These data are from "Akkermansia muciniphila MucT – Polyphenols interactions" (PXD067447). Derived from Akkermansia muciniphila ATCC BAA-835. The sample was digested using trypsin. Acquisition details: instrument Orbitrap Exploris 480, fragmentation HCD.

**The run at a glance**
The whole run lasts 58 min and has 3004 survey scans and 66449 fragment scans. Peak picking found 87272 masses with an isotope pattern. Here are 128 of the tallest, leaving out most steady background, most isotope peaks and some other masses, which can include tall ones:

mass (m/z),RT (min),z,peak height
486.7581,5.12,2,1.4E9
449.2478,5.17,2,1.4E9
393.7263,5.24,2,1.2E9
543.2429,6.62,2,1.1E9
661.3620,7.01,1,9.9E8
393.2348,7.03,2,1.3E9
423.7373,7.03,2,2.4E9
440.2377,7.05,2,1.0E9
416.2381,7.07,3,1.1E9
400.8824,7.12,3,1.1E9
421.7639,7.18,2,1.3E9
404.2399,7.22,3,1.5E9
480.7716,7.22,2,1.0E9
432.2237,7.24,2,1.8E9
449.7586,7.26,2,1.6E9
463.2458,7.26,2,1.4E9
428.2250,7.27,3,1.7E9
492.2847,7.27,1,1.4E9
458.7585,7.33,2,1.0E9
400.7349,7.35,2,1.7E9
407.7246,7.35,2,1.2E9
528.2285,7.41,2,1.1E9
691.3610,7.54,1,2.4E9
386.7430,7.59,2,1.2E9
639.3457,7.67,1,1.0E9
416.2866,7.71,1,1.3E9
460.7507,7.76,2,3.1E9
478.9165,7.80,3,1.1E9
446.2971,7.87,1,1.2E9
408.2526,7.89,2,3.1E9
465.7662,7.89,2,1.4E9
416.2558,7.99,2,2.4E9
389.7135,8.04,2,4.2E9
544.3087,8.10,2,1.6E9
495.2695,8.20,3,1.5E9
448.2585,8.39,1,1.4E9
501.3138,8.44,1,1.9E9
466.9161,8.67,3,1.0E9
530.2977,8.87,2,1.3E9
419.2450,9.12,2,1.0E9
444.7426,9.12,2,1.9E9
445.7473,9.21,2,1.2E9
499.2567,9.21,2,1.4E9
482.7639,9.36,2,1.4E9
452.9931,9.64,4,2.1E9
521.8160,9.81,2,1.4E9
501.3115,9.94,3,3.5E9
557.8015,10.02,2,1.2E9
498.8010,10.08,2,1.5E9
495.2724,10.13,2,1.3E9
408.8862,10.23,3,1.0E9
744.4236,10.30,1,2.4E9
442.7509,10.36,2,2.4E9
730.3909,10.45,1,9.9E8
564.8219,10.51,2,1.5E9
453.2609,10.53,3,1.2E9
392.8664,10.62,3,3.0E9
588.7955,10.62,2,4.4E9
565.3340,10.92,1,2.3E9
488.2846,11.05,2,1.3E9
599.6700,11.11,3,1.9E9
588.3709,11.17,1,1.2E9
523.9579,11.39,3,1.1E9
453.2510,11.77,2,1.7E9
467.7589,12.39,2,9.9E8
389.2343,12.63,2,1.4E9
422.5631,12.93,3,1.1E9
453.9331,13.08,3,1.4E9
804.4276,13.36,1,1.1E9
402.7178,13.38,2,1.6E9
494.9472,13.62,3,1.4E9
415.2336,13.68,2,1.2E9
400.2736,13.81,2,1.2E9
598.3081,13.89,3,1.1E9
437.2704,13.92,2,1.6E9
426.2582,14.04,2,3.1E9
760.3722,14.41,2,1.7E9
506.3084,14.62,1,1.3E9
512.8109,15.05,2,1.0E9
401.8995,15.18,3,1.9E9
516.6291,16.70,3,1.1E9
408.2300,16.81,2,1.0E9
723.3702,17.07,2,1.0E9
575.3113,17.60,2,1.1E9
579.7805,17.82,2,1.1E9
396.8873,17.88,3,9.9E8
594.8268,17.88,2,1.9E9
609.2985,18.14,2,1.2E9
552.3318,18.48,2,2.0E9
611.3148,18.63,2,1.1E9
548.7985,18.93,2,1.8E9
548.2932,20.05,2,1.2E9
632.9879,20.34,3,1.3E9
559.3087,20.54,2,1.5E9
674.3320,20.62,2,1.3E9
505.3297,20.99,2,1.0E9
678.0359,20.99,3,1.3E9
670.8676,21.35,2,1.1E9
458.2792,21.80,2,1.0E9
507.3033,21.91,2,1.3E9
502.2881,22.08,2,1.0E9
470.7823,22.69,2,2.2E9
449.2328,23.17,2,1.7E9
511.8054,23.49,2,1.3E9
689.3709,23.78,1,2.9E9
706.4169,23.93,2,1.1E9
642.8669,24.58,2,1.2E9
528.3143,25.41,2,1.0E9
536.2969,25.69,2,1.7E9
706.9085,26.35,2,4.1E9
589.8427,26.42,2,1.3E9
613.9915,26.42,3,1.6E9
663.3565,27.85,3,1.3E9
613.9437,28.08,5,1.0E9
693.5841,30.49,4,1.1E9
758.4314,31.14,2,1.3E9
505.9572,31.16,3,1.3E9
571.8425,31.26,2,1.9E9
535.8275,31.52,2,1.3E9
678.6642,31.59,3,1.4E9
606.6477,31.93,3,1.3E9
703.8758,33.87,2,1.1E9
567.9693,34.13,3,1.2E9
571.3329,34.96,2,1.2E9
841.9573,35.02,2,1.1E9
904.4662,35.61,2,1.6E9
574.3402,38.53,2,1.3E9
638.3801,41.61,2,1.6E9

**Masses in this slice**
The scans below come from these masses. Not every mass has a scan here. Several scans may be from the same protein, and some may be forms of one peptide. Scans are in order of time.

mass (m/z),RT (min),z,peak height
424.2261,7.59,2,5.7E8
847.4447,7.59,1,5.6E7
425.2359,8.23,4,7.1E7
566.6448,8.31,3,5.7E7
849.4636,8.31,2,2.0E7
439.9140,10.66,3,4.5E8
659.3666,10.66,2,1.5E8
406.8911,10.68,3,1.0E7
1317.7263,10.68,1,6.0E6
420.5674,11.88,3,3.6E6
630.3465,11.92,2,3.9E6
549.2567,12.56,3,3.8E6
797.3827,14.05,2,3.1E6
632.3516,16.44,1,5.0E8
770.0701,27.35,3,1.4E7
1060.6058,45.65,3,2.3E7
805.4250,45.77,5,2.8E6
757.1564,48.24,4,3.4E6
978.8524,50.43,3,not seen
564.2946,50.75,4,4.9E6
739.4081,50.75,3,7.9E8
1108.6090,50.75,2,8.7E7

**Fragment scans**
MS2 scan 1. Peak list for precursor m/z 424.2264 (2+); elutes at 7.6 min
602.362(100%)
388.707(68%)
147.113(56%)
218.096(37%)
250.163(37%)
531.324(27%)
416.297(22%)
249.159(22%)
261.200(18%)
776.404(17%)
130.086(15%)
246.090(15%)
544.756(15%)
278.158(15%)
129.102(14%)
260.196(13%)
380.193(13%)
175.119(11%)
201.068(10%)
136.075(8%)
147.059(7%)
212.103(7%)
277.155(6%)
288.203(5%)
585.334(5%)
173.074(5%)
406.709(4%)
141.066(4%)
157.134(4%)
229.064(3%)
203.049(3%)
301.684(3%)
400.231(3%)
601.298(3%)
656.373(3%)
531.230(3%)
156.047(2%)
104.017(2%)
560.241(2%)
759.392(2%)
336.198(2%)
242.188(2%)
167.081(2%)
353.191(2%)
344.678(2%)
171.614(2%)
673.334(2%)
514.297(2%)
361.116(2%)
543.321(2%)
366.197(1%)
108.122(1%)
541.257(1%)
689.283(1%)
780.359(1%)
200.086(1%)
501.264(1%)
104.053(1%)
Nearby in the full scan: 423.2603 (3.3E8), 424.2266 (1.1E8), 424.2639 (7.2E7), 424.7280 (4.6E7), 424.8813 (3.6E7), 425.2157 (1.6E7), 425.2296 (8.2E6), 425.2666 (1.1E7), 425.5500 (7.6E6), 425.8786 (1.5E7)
Ion assignments: 175.119 (y1); 218.096 (a2); 242.188 (int. KL); 246.090 (b2); 288.203 (y2); 301.684 (y5^2+); 361.116 (int. C[+71.0371]AD); 380.193 (y6-NH3^2+); 388.707 (y6^2+); 416.297 (y3); 514.297 (y4-NH3); 531.324 (y4); 585.334 (y5-NH3); 602.362 (y5); 673.334 (b6); 776.404 (y6)
Top candidate: AC[+71.0371]ADKLR (good, 90%)
Protein: NAD-dependent epimerase/dehydratase (Amuc_0029, B2UL87)

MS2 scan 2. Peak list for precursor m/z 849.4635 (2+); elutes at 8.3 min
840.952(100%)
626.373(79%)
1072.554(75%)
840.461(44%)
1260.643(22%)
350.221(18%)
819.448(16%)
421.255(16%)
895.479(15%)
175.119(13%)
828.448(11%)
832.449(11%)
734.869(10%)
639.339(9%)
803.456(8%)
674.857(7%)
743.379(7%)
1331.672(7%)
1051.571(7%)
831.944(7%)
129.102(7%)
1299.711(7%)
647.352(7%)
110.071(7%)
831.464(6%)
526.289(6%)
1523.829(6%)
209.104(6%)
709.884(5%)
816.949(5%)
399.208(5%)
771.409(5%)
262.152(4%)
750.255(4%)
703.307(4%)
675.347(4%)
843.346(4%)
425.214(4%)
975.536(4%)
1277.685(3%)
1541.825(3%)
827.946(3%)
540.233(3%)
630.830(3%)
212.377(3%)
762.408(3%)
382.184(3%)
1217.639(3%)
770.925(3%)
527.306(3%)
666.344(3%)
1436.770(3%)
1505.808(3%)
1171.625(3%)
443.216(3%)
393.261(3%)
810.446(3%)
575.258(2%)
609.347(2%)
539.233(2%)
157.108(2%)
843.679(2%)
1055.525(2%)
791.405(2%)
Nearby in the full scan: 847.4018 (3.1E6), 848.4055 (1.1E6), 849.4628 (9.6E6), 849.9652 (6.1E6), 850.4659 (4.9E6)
Ion assignments: 110.071 (imm(H)); 157.108 (y1-H2O); 175.119 (y1); 209.104 (int. HA); 262.152 (y2); 350.221 (b3); 382.184 (y3-NH3); 393.261 (a4); 399.208 (y3); 421.255 (b4); 526.289 (y9^2+); 527.306 (y4); 609.347 (y5-NH3); 626.373 (y5); 630.830 (y11-NH3^2+); 639.339 (y11^2+); 647.352 (b6); 666.344 (y12-NH3^2+); 674.857 (y12^2+); 709.884 (b13-H2O^2+); 734.869 (y13-NH3^2+); 743.379 (y13^2+); 762.408 (b14^2+); 791.405 (y14-NH3^2+); 803.456 (b7); 840.461 (precursor-H2O^2+); 840.952 (precursor-NH3^2+); 895.479 (y8); 1051.571 (y9); 1055.525 (b10-NH3); 1072.554 (b10); 1171.625 (b11); 1260.643 (y11-NH3); 1277.685 (y11); 1299.711 (b12); 1331.672 (y12-NH3); 1436.770 (b13); 1505.808 (b14-H2O); 1523.829 (b14)
Top candidate: VLHAPERPGDVKHSR (firm, 99%)
Protein: NAD-dependent epimerase/dehydratase (Amuc_0029, B2UL87)

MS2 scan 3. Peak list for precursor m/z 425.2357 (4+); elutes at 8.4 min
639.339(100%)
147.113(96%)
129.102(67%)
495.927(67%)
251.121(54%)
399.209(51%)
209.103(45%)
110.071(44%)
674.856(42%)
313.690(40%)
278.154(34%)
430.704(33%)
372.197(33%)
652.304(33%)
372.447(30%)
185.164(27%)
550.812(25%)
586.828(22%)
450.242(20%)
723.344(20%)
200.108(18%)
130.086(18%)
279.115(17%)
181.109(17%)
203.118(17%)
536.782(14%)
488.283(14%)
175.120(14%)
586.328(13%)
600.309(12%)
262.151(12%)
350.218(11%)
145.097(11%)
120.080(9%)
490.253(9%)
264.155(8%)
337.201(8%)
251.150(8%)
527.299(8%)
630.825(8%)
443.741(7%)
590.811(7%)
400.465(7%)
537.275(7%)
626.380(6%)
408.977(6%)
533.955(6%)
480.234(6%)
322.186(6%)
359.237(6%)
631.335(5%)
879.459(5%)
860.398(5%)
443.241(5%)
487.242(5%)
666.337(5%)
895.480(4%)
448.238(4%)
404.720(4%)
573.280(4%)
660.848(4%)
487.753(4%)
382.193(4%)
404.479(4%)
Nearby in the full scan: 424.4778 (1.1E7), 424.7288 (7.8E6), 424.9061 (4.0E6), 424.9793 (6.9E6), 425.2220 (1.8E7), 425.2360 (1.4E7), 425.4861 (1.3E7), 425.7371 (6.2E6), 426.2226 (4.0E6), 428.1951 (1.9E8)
Same neutral mass as scan 2, at another charge and at about the same time. The peaks in common include scan 2's y1, y2, y3, y4, y5, y8, y11^2+ and y12^2+.
Ion assignments: 110.071 (imm(H)); 175.120 (y1); 181.109 (int. HA-CO); 185.164 (a2); 200.108 (y3^2+); 209.103 (int. HA); 251.150 (int. LH); 262.151 (y2); 264.155 (y4^2+); 313.690 (y5^2+); 322.186 (int. LHA); 350.218 (b3); 372.197 (y13^4+); 372.447 (y13^4+ isotope); 399.209 (y3); 400.465 (y14^4+); 448.238 (y8^2+); 450.242 (y12^3+); 495.927 (y13^3+); 527.299 (y4); 536.782 (b10^2+); 537.275 (int. PERPG); 590.811 (y10^2+); 626.380 (y5); 630.825 (y11-NH3^2+); 639.339 (y11^2+); 652.304 (int. PERPGD); 666.337 (y12-NH3^2+); 674.856 (y12^2+); 895.480 (y8)
Top candidate: VLHAPERPGDVKHSR (firm, 99%)
Protein: NAD-dependent epimerase/dehydratase (Amuc_0029, B2UL87)

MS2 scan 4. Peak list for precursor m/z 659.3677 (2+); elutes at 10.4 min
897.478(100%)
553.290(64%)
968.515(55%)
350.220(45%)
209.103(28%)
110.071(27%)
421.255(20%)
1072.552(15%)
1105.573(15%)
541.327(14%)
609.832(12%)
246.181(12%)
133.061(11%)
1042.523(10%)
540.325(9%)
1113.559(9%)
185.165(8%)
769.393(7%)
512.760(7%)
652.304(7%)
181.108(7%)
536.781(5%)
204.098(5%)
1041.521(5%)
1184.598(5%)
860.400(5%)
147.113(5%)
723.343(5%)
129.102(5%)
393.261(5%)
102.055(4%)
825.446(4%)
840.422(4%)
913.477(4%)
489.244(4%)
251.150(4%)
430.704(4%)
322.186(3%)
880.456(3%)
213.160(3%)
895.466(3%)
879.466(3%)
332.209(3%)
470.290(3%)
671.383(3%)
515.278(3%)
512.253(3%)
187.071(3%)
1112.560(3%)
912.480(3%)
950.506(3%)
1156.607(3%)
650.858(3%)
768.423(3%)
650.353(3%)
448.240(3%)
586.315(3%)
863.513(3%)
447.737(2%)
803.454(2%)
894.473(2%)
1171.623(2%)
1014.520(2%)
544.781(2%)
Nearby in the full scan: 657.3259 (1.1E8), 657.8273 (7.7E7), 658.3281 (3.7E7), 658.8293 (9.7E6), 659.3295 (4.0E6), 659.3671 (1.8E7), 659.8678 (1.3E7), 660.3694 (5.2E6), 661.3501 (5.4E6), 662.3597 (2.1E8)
Against scan 2, this peptide measures about 380.19 Da lighter. Recurring here: scan 2's b3, b4, b7, b10 and b11. Shifted by that mass: scan 2's y4 to 147.113 (y1 here), y5 to 246.181 (y2 here), y8 to 515.278 (y5 here), y9 to 671.383 (y6 here), y11 to 897.478 (y8 here).
Ion assignments: 102.055 (imm(E)); 110.071 (imm(H)); 129.102 (y1-H2O); 147.113 (y1); 181.108 (int. HA-CO); 185.165 (a2); 209.103 (int. HA); 213.160 (b2); 246.181 (y2); 251.150 (int. LH); 322.186 (int. LHA); 332.209 (b3-H2O); 350.220 (b3); 393.261 (a4); 421.255 (b4); 515.278 (y5); 536.781 (b10^2+); 544.781 (y10-NH3^2+); 553.290 (y10^2+); 586.315 (b11^2+); 609.832 (y11^2+); 650.858 (precursor-NH3^2+); 652.304 (int. PERPGD); 671.383 (y6); 803.454 (b7); 879.466 (y8-H2O); 880.456 (y8-NH3); 897.478 (y8); 950.506 (y9-H2O); 968.515 (y9); 1072.552 (b10); 1105.573 (y10); 1171.623 (b11)
Top candidate: VLHAPERPGDVK (firm, 99%)
Protein: NAD-dependent epimerase/dehydratase (Amuc_0029, B2UL87)

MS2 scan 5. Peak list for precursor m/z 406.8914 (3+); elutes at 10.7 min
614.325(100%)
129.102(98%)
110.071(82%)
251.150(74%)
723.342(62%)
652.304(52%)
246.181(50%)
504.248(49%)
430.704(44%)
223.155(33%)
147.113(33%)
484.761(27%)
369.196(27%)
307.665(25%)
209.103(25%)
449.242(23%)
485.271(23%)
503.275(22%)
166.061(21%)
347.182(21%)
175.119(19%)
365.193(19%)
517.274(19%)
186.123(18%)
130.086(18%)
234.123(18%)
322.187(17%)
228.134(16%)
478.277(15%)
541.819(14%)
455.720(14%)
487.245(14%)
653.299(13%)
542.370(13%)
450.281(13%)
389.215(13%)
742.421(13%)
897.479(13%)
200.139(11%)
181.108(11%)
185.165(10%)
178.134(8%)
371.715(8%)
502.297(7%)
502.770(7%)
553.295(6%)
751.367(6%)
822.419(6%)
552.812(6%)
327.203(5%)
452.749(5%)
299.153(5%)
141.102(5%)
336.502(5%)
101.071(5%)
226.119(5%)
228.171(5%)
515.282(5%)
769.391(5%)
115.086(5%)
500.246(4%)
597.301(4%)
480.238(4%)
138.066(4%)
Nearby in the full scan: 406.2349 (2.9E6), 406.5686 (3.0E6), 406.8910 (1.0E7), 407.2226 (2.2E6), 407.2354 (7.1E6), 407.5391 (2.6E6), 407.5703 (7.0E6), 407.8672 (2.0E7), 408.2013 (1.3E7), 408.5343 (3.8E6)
Compared with scan 4, this peptide measures about 99.07 Da lighter. The two peak together, so the shorter may have broken off the longer in the ion source. The peaks in common include scan 4's y1, y2, y5, y8 and y10^2+. Shifted by that mass, divided by the ion's charge: that scan's b3 to 251.150 (b2 here), b4 to 322.187 (b3 here), b10^2+ to 487.245 (b9^2+ here).
Ion assignments: 110.071 (imm(H)); 129.102 (y1-H2O); 130.086 (y1-NH3); 147.113 (y1); 181.108 (y3^2+); 223.155 (a2); 228.171 (y2-H2O); 246.181 (y2); 251.150 (b2); 322.187 (b3); 369.196 (y10^3+); 449.242 (y8^2+); 484.761 (y9^2+); 487.245 (b9^2+); 515.282 (y5); 553.295 (y10^2+); 652.304 (int. PERPGD); 897.479 (y8)
Top candidate: LHAPERPGDVK (firm, 99%)
Protein: NAD-dependent epimerase/dehydratase (Amuc_0029, B2UL87)

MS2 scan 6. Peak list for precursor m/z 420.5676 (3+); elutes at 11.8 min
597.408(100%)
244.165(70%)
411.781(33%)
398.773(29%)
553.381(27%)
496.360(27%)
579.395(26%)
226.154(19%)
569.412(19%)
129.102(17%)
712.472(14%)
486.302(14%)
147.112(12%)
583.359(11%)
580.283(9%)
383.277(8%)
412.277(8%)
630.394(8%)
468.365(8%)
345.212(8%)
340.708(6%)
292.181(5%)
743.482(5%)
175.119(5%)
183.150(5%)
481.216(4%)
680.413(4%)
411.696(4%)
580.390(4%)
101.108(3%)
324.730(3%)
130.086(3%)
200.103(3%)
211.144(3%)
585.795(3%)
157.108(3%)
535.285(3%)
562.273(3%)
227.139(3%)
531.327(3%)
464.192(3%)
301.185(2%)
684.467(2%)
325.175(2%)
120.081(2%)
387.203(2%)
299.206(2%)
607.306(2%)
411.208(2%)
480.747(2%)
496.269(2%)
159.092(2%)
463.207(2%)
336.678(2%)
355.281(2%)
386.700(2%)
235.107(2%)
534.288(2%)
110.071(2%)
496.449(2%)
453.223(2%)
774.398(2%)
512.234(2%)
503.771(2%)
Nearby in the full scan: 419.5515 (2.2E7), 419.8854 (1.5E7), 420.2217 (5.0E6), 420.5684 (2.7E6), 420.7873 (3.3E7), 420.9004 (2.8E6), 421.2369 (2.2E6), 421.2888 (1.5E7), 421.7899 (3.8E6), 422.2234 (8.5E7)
Ion assignments: 110.071 (imm(H)); 157.108 (y1-H2O); 175.119 (y1); 292.181 (y5^2+); 340.708 (y6^2+); 453.223 (a5); 463.207 (b5-H2O); 464.192 (b5-NH3); 481.216 (b5); 486.302 (y4); 534.288 (b11-H2O^2+); 562.273 (b6-H2O); 580.283 (b6); 583.359 (y5); 680.413 (y6); 774.398 (b8)
Top candidate: QSHGAVPPPTLR (good, 90%)
Protein: DNA mismatch repair protein MutL (mutL, B2ULE2)
Probable second peptide in the scan: RIIITPK [z=2] - 147.112 (y1); 244.165 (y2); 345.212 (y3); 383.277 (b3); 496.360 (b4); 597.408 (b5); 684.467 (y6)

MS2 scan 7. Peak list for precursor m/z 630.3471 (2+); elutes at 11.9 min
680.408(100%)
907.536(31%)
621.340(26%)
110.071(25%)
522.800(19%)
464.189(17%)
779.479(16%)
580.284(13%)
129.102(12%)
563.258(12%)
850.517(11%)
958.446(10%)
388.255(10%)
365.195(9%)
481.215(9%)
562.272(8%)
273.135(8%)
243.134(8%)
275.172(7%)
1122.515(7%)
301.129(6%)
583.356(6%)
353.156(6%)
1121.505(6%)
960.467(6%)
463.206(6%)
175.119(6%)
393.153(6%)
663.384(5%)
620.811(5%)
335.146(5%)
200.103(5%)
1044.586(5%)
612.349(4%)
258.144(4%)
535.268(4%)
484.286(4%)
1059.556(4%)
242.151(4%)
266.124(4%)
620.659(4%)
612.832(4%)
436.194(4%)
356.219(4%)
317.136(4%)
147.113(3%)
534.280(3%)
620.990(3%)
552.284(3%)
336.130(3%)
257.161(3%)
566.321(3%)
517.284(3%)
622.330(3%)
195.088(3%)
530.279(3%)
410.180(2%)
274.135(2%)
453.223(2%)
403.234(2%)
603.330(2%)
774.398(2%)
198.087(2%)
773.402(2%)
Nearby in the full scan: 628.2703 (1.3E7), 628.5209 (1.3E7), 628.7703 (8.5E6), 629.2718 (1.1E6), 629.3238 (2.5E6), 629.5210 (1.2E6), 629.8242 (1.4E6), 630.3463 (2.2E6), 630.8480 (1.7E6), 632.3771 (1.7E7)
Same neutral mass as scan 6, at another charge and at about the same time. Recurring here: that scan's b5, b6, b8, y1, y5 and y6.
Ion assignments: 110.071 (imm(H)); 175.119 (y1); 195.088 (int. HG); 198.087 (b2-H2O); 266.124 (int. HGA); 335.146 (b3-H2O); 336.130 (b3-NH3); 353.156 (b3); 365.195 (int. HGAV); 393.153 (b4-NH3); 410.180 (b4); 453.223 (a5); 463.206 (b5-H2O); 464.189 (b5-NH3); 481.215 (b5); 522.800 (y10^2+); 534.280 (b11-H2O^2+); 562.272 (b6-H2O); 563.258 (b6-NH3); 566.321 (y11^2+); 580.284 (b6); 583.356 (y5); 621.340 (precursor-H2O^2+); 663.384 (y6-NH3); 680.408 (y6); 774.398 (b8); 779.479 (y7); 850.517 (y8); 907.536 (y9); 1044.586 (y10)
Top candidate: QSHGAVPPPTLR (firm, 99%)
Protein: DNA mismatch repair protein MutL (mutL, B2ULE2)

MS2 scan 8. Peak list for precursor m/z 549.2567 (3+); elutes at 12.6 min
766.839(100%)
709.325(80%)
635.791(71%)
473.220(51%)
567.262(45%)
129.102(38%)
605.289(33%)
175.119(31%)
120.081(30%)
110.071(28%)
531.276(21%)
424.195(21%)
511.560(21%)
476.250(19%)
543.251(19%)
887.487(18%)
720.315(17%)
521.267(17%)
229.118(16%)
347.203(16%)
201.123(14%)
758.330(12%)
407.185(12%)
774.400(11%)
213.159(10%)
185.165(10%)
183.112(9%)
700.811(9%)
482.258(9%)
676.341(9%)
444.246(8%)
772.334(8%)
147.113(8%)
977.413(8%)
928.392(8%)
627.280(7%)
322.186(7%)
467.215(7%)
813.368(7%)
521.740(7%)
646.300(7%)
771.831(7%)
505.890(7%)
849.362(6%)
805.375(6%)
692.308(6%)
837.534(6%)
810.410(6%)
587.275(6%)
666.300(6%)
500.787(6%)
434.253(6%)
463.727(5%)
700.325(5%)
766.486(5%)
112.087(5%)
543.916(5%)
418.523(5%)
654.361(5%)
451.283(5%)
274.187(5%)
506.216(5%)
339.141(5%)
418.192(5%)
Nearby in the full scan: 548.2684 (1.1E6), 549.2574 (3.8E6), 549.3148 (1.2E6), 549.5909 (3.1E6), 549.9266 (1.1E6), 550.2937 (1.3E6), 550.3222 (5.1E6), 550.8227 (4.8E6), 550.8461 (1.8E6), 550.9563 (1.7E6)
Ion assignments: 110.071 (imm(H)); 112.087 (imm(R-NH3)); 120.081 (imm(F)); 175.119 (y1); 201.123 (a2); 229.118 (b2); 347.203 (y3); 424.195 (y10^3+); 463.727 (b7^2+); 473.220 (y11^3+); 476.250 (y4); 511.560 (y12^3+); 543.251 (precursor-H2O^3+); 567.262 (y9^2+); 587.275 (y5-H2O); 605.289 (y5); 627.280 (y10-NH3^2+); 635.791 (y10^2+); 700.325 (y11-H2O^2+); 700.811 (b11^2+); 709.325 (y11^2+); 720.315 (y6); 758.330 (y12-NH3^2+); 766.839 (y12^2+); 849.362 (y7); 977.413 (y8)
Top candidate: LDFHRQEDEETAR (firm, 99%)
Protein: DNA mismatch repair protein MutL (mutL, B2ULE2)

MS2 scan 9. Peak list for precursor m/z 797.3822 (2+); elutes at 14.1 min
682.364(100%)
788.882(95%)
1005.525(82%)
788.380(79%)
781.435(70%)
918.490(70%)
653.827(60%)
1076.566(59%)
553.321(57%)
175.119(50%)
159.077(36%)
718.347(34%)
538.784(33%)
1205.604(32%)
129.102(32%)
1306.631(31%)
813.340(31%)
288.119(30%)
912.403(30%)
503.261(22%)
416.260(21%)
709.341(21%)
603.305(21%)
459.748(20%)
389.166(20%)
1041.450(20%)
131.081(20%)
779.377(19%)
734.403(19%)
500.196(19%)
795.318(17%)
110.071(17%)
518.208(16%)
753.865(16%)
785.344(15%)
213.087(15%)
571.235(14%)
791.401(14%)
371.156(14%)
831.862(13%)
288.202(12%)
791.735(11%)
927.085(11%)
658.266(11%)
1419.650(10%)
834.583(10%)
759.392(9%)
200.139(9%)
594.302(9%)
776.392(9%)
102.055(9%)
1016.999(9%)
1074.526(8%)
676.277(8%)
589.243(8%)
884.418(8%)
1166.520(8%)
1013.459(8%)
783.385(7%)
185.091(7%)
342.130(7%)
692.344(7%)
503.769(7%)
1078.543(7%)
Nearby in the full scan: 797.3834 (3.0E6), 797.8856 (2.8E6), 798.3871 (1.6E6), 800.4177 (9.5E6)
Ion assignments: 102.055 (imm(E)); 110.071 (imm(H)); 131.081 (a2); 159.077 (b2); 175.119 (y1); 288.119 (b3); 288.202 (y2); 371.156 (b4-H2O); 389.166 (b4); 416.260 (y3); 459.748 (y7^2+); 500.196 (b5-H2O); 503.261 (y8^2+); 518.208 (b5); 538.784 (y9^2+); 553.321 (y4); 571.235 (b6-H2O); 589.243 (b6); 594.302 (y10-H2O^2+); 603.305 (y10^2+); 653.827 (y11^2+); 658.266 (b7-H2O); 676.277 (b7); 682.364 (y5); 709.341 (y12-H2O^2+); 718.347 (y12^2+); 753.865 (y13^2+); 781.435 (y6); 785.344 (a8); 788.380 (precursor-H2O^2+); 788.882 (precursor-H2O^2+ isotope); 795.318 (b8-H2O); 813.340 (b8); 912.403 (b9); 918.490 (y7); 1005.525 (y8); 1013.459 (a10); 1041.450 (b10); 1076.566 (y9); 1205.604 (y10); 1419.650 (b13)
Top candidate: SAETEASHVEHQIR (fair, 70%); else SAETEASHVEHQLR (speculative, 30%)
Mass alone cannot separate the I and L versions.
Protein: DNA mismatch repair protein MutL (mutL, B2ULE2)

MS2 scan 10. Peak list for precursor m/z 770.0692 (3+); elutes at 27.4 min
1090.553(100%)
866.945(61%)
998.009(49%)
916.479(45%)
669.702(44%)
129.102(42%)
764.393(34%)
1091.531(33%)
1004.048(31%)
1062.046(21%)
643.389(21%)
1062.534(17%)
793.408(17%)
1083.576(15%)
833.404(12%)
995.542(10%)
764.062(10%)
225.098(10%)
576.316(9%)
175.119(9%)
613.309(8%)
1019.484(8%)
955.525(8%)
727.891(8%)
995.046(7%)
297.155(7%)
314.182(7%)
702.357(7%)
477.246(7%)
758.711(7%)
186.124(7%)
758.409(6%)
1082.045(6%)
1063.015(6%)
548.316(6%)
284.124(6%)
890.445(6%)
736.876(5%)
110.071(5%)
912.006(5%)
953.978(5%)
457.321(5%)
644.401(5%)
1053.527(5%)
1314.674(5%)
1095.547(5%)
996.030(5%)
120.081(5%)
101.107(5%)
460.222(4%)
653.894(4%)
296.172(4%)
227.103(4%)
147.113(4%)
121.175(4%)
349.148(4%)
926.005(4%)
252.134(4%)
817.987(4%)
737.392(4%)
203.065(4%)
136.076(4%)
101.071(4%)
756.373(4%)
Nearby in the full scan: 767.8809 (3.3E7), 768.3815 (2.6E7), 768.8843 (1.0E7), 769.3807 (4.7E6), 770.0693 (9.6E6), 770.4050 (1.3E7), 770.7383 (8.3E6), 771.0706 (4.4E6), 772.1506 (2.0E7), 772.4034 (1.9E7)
Ion assignments: 101.071 (imm(Q)); 101.107 (a1); 120.081 (imm(F)); 136.076 (imm(Y)); 175.119 (y1); 186.124 (b2); 296.172 (b3-H2O); 297.155 (b3-NH3); 314.182 (b3); 349.148 (int. GQY); 460.222 (b4-NH3); 477.246 (b4); 548.316 (a5); 576.316 (b5); 613.309 (b10^2+); 643.389 (y5); 727.891 (y12^2+); 758.409 (y6); 764.062 (precursor-H2O^3+); 764.393 (precursor-NH3^3+); 793.408 (y13^2+); 833.404 (b14^2+); 866.945 (y14^2+); 916.479 (y15^2+); 953.978 (b16^2+); 998.009 (y16^2+); 1053.527 (y17-NH3^2+); 1062.046 (y17^2+); 1082.045 (y18-NH3^2+); 1083.576 (y9); 1090.553 (y18^2+)
Top candidate: KGQYVFMNTRPVEDQLINR (firm, 99%)
Protein: DNA mismatch repair protein MutL (mutL, B2ULE2)

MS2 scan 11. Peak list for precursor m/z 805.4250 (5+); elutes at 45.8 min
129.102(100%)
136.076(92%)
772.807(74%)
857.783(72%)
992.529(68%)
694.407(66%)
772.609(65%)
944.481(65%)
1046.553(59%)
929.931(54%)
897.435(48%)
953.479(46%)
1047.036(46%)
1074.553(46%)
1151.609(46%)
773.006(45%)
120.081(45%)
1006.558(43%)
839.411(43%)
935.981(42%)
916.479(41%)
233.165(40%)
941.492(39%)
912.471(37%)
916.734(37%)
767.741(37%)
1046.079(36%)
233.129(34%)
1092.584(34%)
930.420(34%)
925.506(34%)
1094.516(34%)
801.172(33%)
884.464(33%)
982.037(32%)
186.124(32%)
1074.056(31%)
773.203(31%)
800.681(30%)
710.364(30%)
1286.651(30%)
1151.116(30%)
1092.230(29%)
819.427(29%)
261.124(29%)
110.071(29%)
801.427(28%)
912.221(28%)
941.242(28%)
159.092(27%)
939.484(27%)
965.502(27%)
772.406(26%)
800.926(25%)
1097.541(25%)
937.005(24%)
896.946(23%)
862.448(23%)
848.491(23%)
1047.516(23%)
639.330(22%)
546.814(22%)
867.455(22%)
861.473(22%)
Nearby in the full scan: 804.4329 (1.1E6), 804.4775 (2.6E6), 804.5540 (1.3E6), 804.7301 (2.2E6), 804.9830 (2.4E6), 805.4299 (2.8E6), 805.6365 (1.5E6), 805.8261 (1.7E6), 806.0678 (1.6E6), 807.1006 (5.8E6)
Ion assignments: 110.071 (imm(H)); 120.081 (imm(F)); 129.102 (y1-H2O); 136.076 (imm(Y)); 694.407 (y13^2+); 862.448 (b17^2+); 935.981 (b18^2+); 992.529 (b19^2+); 1074.056 (b20^2+); 1074.553 (b20^2+ isotope)
Top candidate: AIRDGYGGFPTGLHPALFLYMEVEPALVDVNVHPAKK isolated at M+1 (tentative, 60%)
Protein: DNA mismatch repair protein MutL (mutL, B2ULE2), if the peptide is right

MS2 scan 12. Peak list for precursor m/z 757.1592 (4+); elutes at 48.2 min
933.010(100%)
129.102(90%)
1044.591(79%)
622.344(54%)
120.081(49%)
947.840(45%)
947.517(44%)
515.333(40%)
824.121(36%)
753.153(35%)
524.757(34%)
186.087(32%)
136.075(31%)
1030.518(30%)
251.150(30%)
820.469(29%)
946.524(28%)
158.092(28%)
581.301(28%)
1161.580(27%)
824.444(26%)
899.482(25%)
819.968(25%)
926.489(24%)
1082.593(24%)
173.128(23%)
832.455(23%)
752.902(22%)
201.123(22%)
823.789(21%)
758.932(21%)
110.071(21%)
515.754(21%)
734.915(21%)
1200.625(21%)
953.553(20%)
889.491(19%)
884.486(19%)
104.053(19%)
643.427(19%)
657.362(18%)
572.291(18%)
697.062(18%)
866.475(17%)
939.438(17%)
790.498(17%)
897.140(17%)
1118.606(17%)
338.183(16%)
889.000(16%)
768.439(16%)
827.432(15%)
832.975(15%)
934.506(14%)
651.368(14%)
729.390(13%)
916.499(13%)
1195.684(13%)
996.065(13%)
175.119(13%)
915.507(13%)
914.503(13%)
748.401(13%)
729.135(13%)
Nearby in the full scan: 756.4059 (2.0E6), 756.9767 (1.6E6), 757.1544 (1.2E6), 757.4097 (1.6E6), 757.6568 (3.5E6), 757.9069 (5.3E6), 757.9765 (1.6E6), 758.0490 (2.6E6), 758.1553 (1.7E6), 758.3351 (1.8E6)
Ion assignments: 110.071 (imm(H)); 120.081 (imm(F)); 136.075 (imm(Y)); 158.092 (a2); 175.119 (y1); 186.087 (b2); 515.333 (y5); 515.754 (b9-H2O^2+); 524.757 (b9^2+); 572.291 (b10-H2O^2+); 581.301 (b10^2+); 622.344 (y17^3+); 643.427 (y6); 734.915 (y13^2+); 752.902 (precursor-NH3^4+); 753.153 (precursor-NH3^4+ isotope); 790.498 (y7); 819.968 (y15^2+); 820.469 (y15^2+ isotope); 823.789 (y22^3+); 824.121 (y22^3+ isotope); 866.475 (y23^3+); 884.486 (y16^2+); 933.010 (y17^2+); 947.517 (y25^3+); 953.553 (y8); 1082.593 (y9); 1161.580 (b10); 1195.684 (y10)
Top candidate: NAGWQPRHTLPEGLATTLEYFKGILGR (firm, 99%)
Protein: NAD-dependent epimerase/dehydratase (Amuc_0029, B2UL87)

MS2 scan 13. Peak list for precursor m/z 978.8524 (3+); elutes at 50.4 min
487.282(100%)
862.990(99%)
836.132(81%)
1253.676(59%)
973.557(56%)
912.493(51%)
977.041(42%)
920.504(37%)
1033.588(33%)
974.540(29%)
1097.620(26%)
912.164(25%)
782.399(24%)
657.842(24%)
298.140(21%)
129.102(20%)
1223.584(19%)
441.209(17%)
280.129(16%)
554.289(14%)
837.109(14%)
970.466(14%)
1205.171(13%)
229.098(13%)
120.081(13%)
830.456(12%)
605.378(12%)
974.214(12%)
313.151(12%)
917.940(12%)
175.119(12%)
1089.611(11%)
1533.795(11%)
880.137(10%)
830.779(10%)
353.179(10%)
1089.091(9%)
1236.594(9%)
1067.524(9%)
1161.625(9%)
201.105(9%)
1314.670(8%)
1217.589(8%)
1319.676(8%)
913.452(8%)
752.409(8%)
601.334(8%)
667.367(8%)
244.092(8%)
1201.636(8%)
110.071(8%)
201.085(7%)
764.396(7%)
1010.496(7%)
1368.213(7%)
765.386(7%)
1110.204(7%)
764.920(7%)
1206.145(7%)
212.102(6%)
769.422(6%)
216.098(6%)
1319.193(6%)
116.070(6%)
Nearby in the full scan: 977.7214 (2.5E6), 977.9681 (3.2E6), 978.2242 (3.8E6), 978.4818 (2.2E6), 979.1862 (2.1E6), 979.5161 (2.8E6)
Ion assignments: 120.081 (imm(F)); 175.119 (y1); 201.085 (b2); 201.105 (int. PM-CO); 216.098 (int. SQ); 229.098 (int. PM); 280.129 (b3-H2O); 298.140 (b3); 313.151 (int. PSQ); 441.209 (int. PSQQ); 487.282 (y8^2+); 601.334 (y10^2+); 605.378 (y5); 764.920 (y13^2+); 862.990 (y15^2+); 912.164 (y24^3+); 912.493 (y24^3+ isotope); 920.504 (y16^2+); 973.557 (y8); 977.041 (y17^2+); 1033.588 (y18^2+); 1089.091 (y19-NH3^2+); 1097.620 (y19^2+); 1161.625 (y20^2+); 1205.171 (y21^2+); 1253.676 (y22^2+); 1319.193 (y23^2+)
Top candidate: EAPMPSQQLLDPVVLDLDPRDFAVIR (firm, 99%)
Protein: DNA mismatch repair protein MutL (mutL, B2ULE2)

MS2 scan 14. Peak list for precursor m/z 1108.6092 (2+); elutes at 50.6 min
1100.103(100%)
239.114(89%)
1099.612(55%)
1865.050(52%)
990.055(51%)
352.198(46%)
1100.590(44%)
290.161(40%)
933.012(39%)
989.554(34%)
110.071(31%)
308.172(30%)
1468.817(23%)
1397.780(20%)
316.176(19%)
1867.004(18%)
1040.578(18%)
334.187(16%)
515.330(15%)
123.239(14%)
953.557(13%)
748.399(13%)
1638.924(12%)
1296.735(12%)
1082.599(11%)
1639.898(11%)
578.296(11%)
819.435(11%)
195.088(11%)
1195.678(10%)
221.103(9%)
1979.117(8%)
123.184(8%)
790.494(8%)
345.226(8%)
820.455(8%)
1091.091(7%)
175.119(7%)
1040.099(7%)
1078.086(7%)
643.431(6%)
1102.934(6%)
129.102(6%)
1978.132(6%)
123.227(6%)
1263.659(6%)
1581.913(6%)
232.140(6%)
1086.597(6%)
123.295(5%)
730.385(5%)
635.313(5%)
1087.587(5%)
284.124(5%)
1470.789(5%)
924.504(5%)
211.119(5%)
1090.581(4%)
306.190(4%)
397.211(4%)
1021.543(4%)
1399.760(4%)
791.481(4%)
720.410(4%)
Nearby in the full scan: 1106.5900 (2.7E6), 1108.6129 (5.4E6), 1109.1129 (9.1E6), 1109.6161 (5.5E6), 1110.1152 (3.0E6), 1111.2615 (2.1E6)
Against scan 12, the neutral mass is about 809.40 Da lighter. Shared peaks include that scan's y1, y5, y6, y7, y8, y9, y10 and y17^2+.
Ion assignments: 110.071 (imm(H)); 175.119 (y1); 211.119 (a2); 221.103 (b2-H2O); 232.140 (y2); 239.114 (b2); 284.124 (int. PEG); 334.187 (b3-H2O); 345.226 (y3); 352.198 (b3); 397.211 (int. LPEG); 515.330 (y5); 578.296 (b5); 635.313 (b6); 643.431 (y6); 730.385 (b7-H2O); 748.399 (b7); 790.494 (y7); 819.435 (b8); 924.504 (y17-NH3^2+); 933.012 (y17^2+); 953.557 (y8); 989.554 (y18^2+); 990.055 (y18^2+ isotope); 1021.543 (b10); 1082.599 (y9); 1099.612 (precursor-H2O^2+); 1100.103 (precursor-NH3^2+); 1195.678 (y10); 1263.659 (b12); 1296.735 (y11); 1397.780 (y12); 1468.817 (y13); 1581.913 (y14); 1638.924 (y15)
Top candidate: HTLPEGLATTLEYFKGILGR (firm, 99%)
Protein: NAD-dependent epimerase/dehydratase (Amuc_0029, B2UL87)

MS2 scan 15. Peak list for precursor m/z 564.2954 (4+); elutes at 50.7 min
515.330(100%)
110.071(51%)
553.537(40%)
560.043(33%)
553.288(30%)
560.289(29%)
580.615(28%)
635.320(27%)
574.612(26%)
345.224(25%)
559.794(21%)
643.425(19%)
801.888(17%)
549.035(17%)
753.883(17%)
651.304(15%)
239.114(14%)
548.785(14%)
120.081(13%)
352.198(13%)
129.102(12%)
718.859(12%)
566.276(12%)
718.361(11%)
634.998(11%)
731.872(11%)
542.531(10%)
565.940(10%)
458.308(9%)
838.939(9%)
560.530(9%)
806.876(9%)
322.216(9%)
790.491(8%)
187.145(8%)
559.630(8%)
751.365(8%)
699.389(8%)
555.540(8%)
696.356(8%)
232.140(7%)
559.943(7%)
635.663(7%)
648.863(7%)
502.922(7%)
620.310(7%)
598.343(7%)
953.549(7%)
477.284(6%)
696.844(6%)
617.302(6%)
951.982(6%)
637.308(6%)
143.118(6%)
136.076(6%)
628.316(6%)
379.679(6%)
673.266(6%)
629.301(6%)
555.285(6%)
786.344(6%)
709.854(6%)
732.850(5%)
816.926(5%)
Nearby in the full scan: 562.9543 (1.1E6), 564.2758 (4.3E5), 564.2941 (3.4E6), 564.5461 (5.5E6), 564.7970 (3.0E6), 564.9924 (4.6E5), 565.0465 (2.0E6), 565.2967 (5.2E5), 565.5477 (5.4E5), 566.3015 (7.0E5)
Ion assignments: -
Top candidate: unknown

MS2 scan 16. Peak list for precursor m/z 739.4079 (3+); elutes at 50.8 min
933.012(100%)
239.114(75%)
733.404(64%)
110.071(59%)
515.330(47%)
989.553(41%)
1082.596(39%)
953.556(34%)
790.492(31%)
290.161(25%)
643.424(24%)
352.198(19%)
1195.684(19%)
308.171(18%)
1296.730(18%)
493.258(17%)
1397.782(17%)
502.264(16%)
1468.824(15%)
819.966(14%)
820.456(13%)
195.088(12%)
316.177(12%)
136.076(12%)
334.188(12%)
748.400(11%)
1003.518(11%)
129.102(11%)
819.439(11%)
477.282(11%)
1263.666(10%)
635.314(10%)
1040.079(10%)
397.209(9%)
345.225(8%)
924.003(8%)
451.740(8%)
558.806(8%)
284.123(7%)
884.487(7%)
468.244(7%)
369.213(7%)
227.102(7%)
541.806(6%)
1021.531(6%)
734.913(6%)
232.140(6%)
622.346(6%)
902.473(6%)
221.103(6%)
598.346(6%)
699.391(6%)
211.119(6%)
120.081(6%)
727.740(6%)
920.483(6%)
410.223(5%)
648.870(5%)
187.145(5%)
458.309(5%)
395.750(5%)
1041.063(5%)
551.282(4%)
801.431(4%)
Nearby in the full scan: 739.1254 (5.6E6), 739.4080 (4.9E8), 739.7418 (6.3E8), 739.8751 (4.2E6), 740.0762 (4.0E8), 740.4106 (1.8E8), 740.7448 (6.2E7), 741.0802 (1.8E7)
The same neutral mass as scan 14, in a different charge state and at about the same time. Shared peaks include that scan's y8, y9, y10, y11, y12, y13, y17^2+ and y18^2+.
Ion assignments: 110.071 (imm(H)); 120.081 (imm(F)); 136.076 (imm(Y)); 211.119 (a2); 221.103 (b2-H2O); 227.102 (int. PE); 232.140 (y2); 239.114 (b2); 284.123 (int. PEG); 334.188 (b3-H2O); 345.225 (y3); 352.198 (b3); 395.750 (y7^2+); 397.209 (int. LPEG); 410.223 (b8^2+); 451.740 (b9-H2O^2+); 458.309 (y4); 468.244 (int. PEGLA); 477.282 (y8^2+); 502.264 (b10-H2O^2+); 515.330 (y5); 541.806 (y9^2+); 558.806 (b11-H2O^2+); 598.346 (y10^2+); 622.346 (y17^3+); 635.314 (b6); 643.424 (y6); 648.870 (y11^2+); 699.391 (y12^2+); 733.404 (precursor-H2O^3+); 734.913 (y13^2+); 748.400 (b7); 790.492 (y7); 801.431 (b8-H2O); 819.439 (b8); 819.966 (y15^2+); 884.487 (y16^2+); 902.473 (b9-H2O); 920.483 (b9); 924.003 (y17-H2O^2+); 933.012 (y17^2+); 953.556 (y8); 989.553 (y18^2+); 1003.518 (b10-H2O); 1021.531 (b10); 1040.079 (y19^2+); 1082.596 (y9); 1195.684 (y10); 1263.666 (b12); 1296.730 (y11); 1397.782 (y12); 1468.824 (y13)
Top candidate: HTLPEGLATTLEYFKGILGR (firm, 99%)
Protein: NAD-dependent epimerase/dehydratase (Amuc_0029, B2UL87)

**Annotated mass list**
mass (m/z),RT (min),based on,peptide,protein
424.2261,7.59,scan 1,AC[+71.0371]ADKLR,NAD-dependent epimerase/dehydratase (B2UL87)
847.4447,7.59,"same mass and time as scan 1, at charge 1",AC[+71.0371]ADKLR,NAD-dependent epimerase/dehydratase (B2UL87)
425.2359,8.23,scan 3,VLHAPERPGDVKHSR,NAD-dependent epimerase/dehydratase (B2UL87)
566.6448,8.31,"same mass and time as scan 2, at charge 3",VLHAPERPGDVKHSR,NAD-dependent epimerase/dehydratase (B2UL87)
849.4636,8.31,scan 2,VLHAPERPGDVKHSR,NAD-dependent epimerase/dehydratase (B2UL87)
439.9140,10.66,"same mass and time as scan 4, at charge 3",VLHAPERPGDVK,NAD-dependent epimerase/dehydratase (B2UL87)
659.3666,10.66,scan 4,VLHAPERPGDVK,NAD-dependent epimerase/dehydratase (B2UL87)
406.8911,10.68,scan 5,LHAPERPGDVK,NAD-dependent epimerase/dehydratase (B2UL87)
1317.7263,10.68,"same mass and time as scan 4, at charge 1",VLHAPERPGDVK,NAD-dependent epimerase/dehydratase (B2UL87)
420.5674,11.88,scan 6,QSHGAVPPPTLR,mutL
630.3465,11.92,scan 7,QSHGAVPPPTLR,mutL
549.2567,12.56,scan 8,LDFHRQEDEETAR,mutL
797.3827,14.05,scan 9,SAETEASHVEHQIR (I or L uncertain),mutL
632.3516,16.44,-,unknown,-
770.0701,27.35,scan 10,KGQYVFMNTRPVEDQLINR,mutL
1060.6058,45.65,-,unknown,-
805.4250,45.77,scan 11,AIRDGYGGFPTGLHPALFLYMEVEPALVDVNVHPAKK isolated at M+1 (uncertain),"mutL, if the peptide is right"
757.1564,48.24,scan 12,NAGWQPRHTLPEGLATTLEYFKGILGR,NAD-dependent epimerase/dehydratase (B2UL87)
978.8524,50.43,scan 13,EAPMPSQQLLDPVVLDLDPRDFAVIR,mutL
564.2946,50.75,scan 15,unknown,-
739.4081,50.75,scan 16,HTLPEGLATTLEYFKGILGR,NAD-dependent epimerase/dehydratase (B2UL87)
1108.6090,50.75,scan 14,HTLPEGLATTLEYFKGILGR,NAD-dependent epimerase/dehydratase (B2UL87)

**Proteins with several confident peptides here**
- Scans 1, 2, 3, 4, 5, 12, 14 and 16: 6 peptides of NAD-dependent epimerase/dehydratase (Amuc_0029, B2UL87). These scans cover residues 260-308 of its 308 residues.
- Scans 6, 7, 8, 9, 10 and 13: 5 peptides of DNA mismatch repair protein MutL (mutL, B2ULE2). These scans cover residues 163-176, 249-267, 393-404, 418-430 and 487-512 of its 633 residues. Scan 11 may belong here too.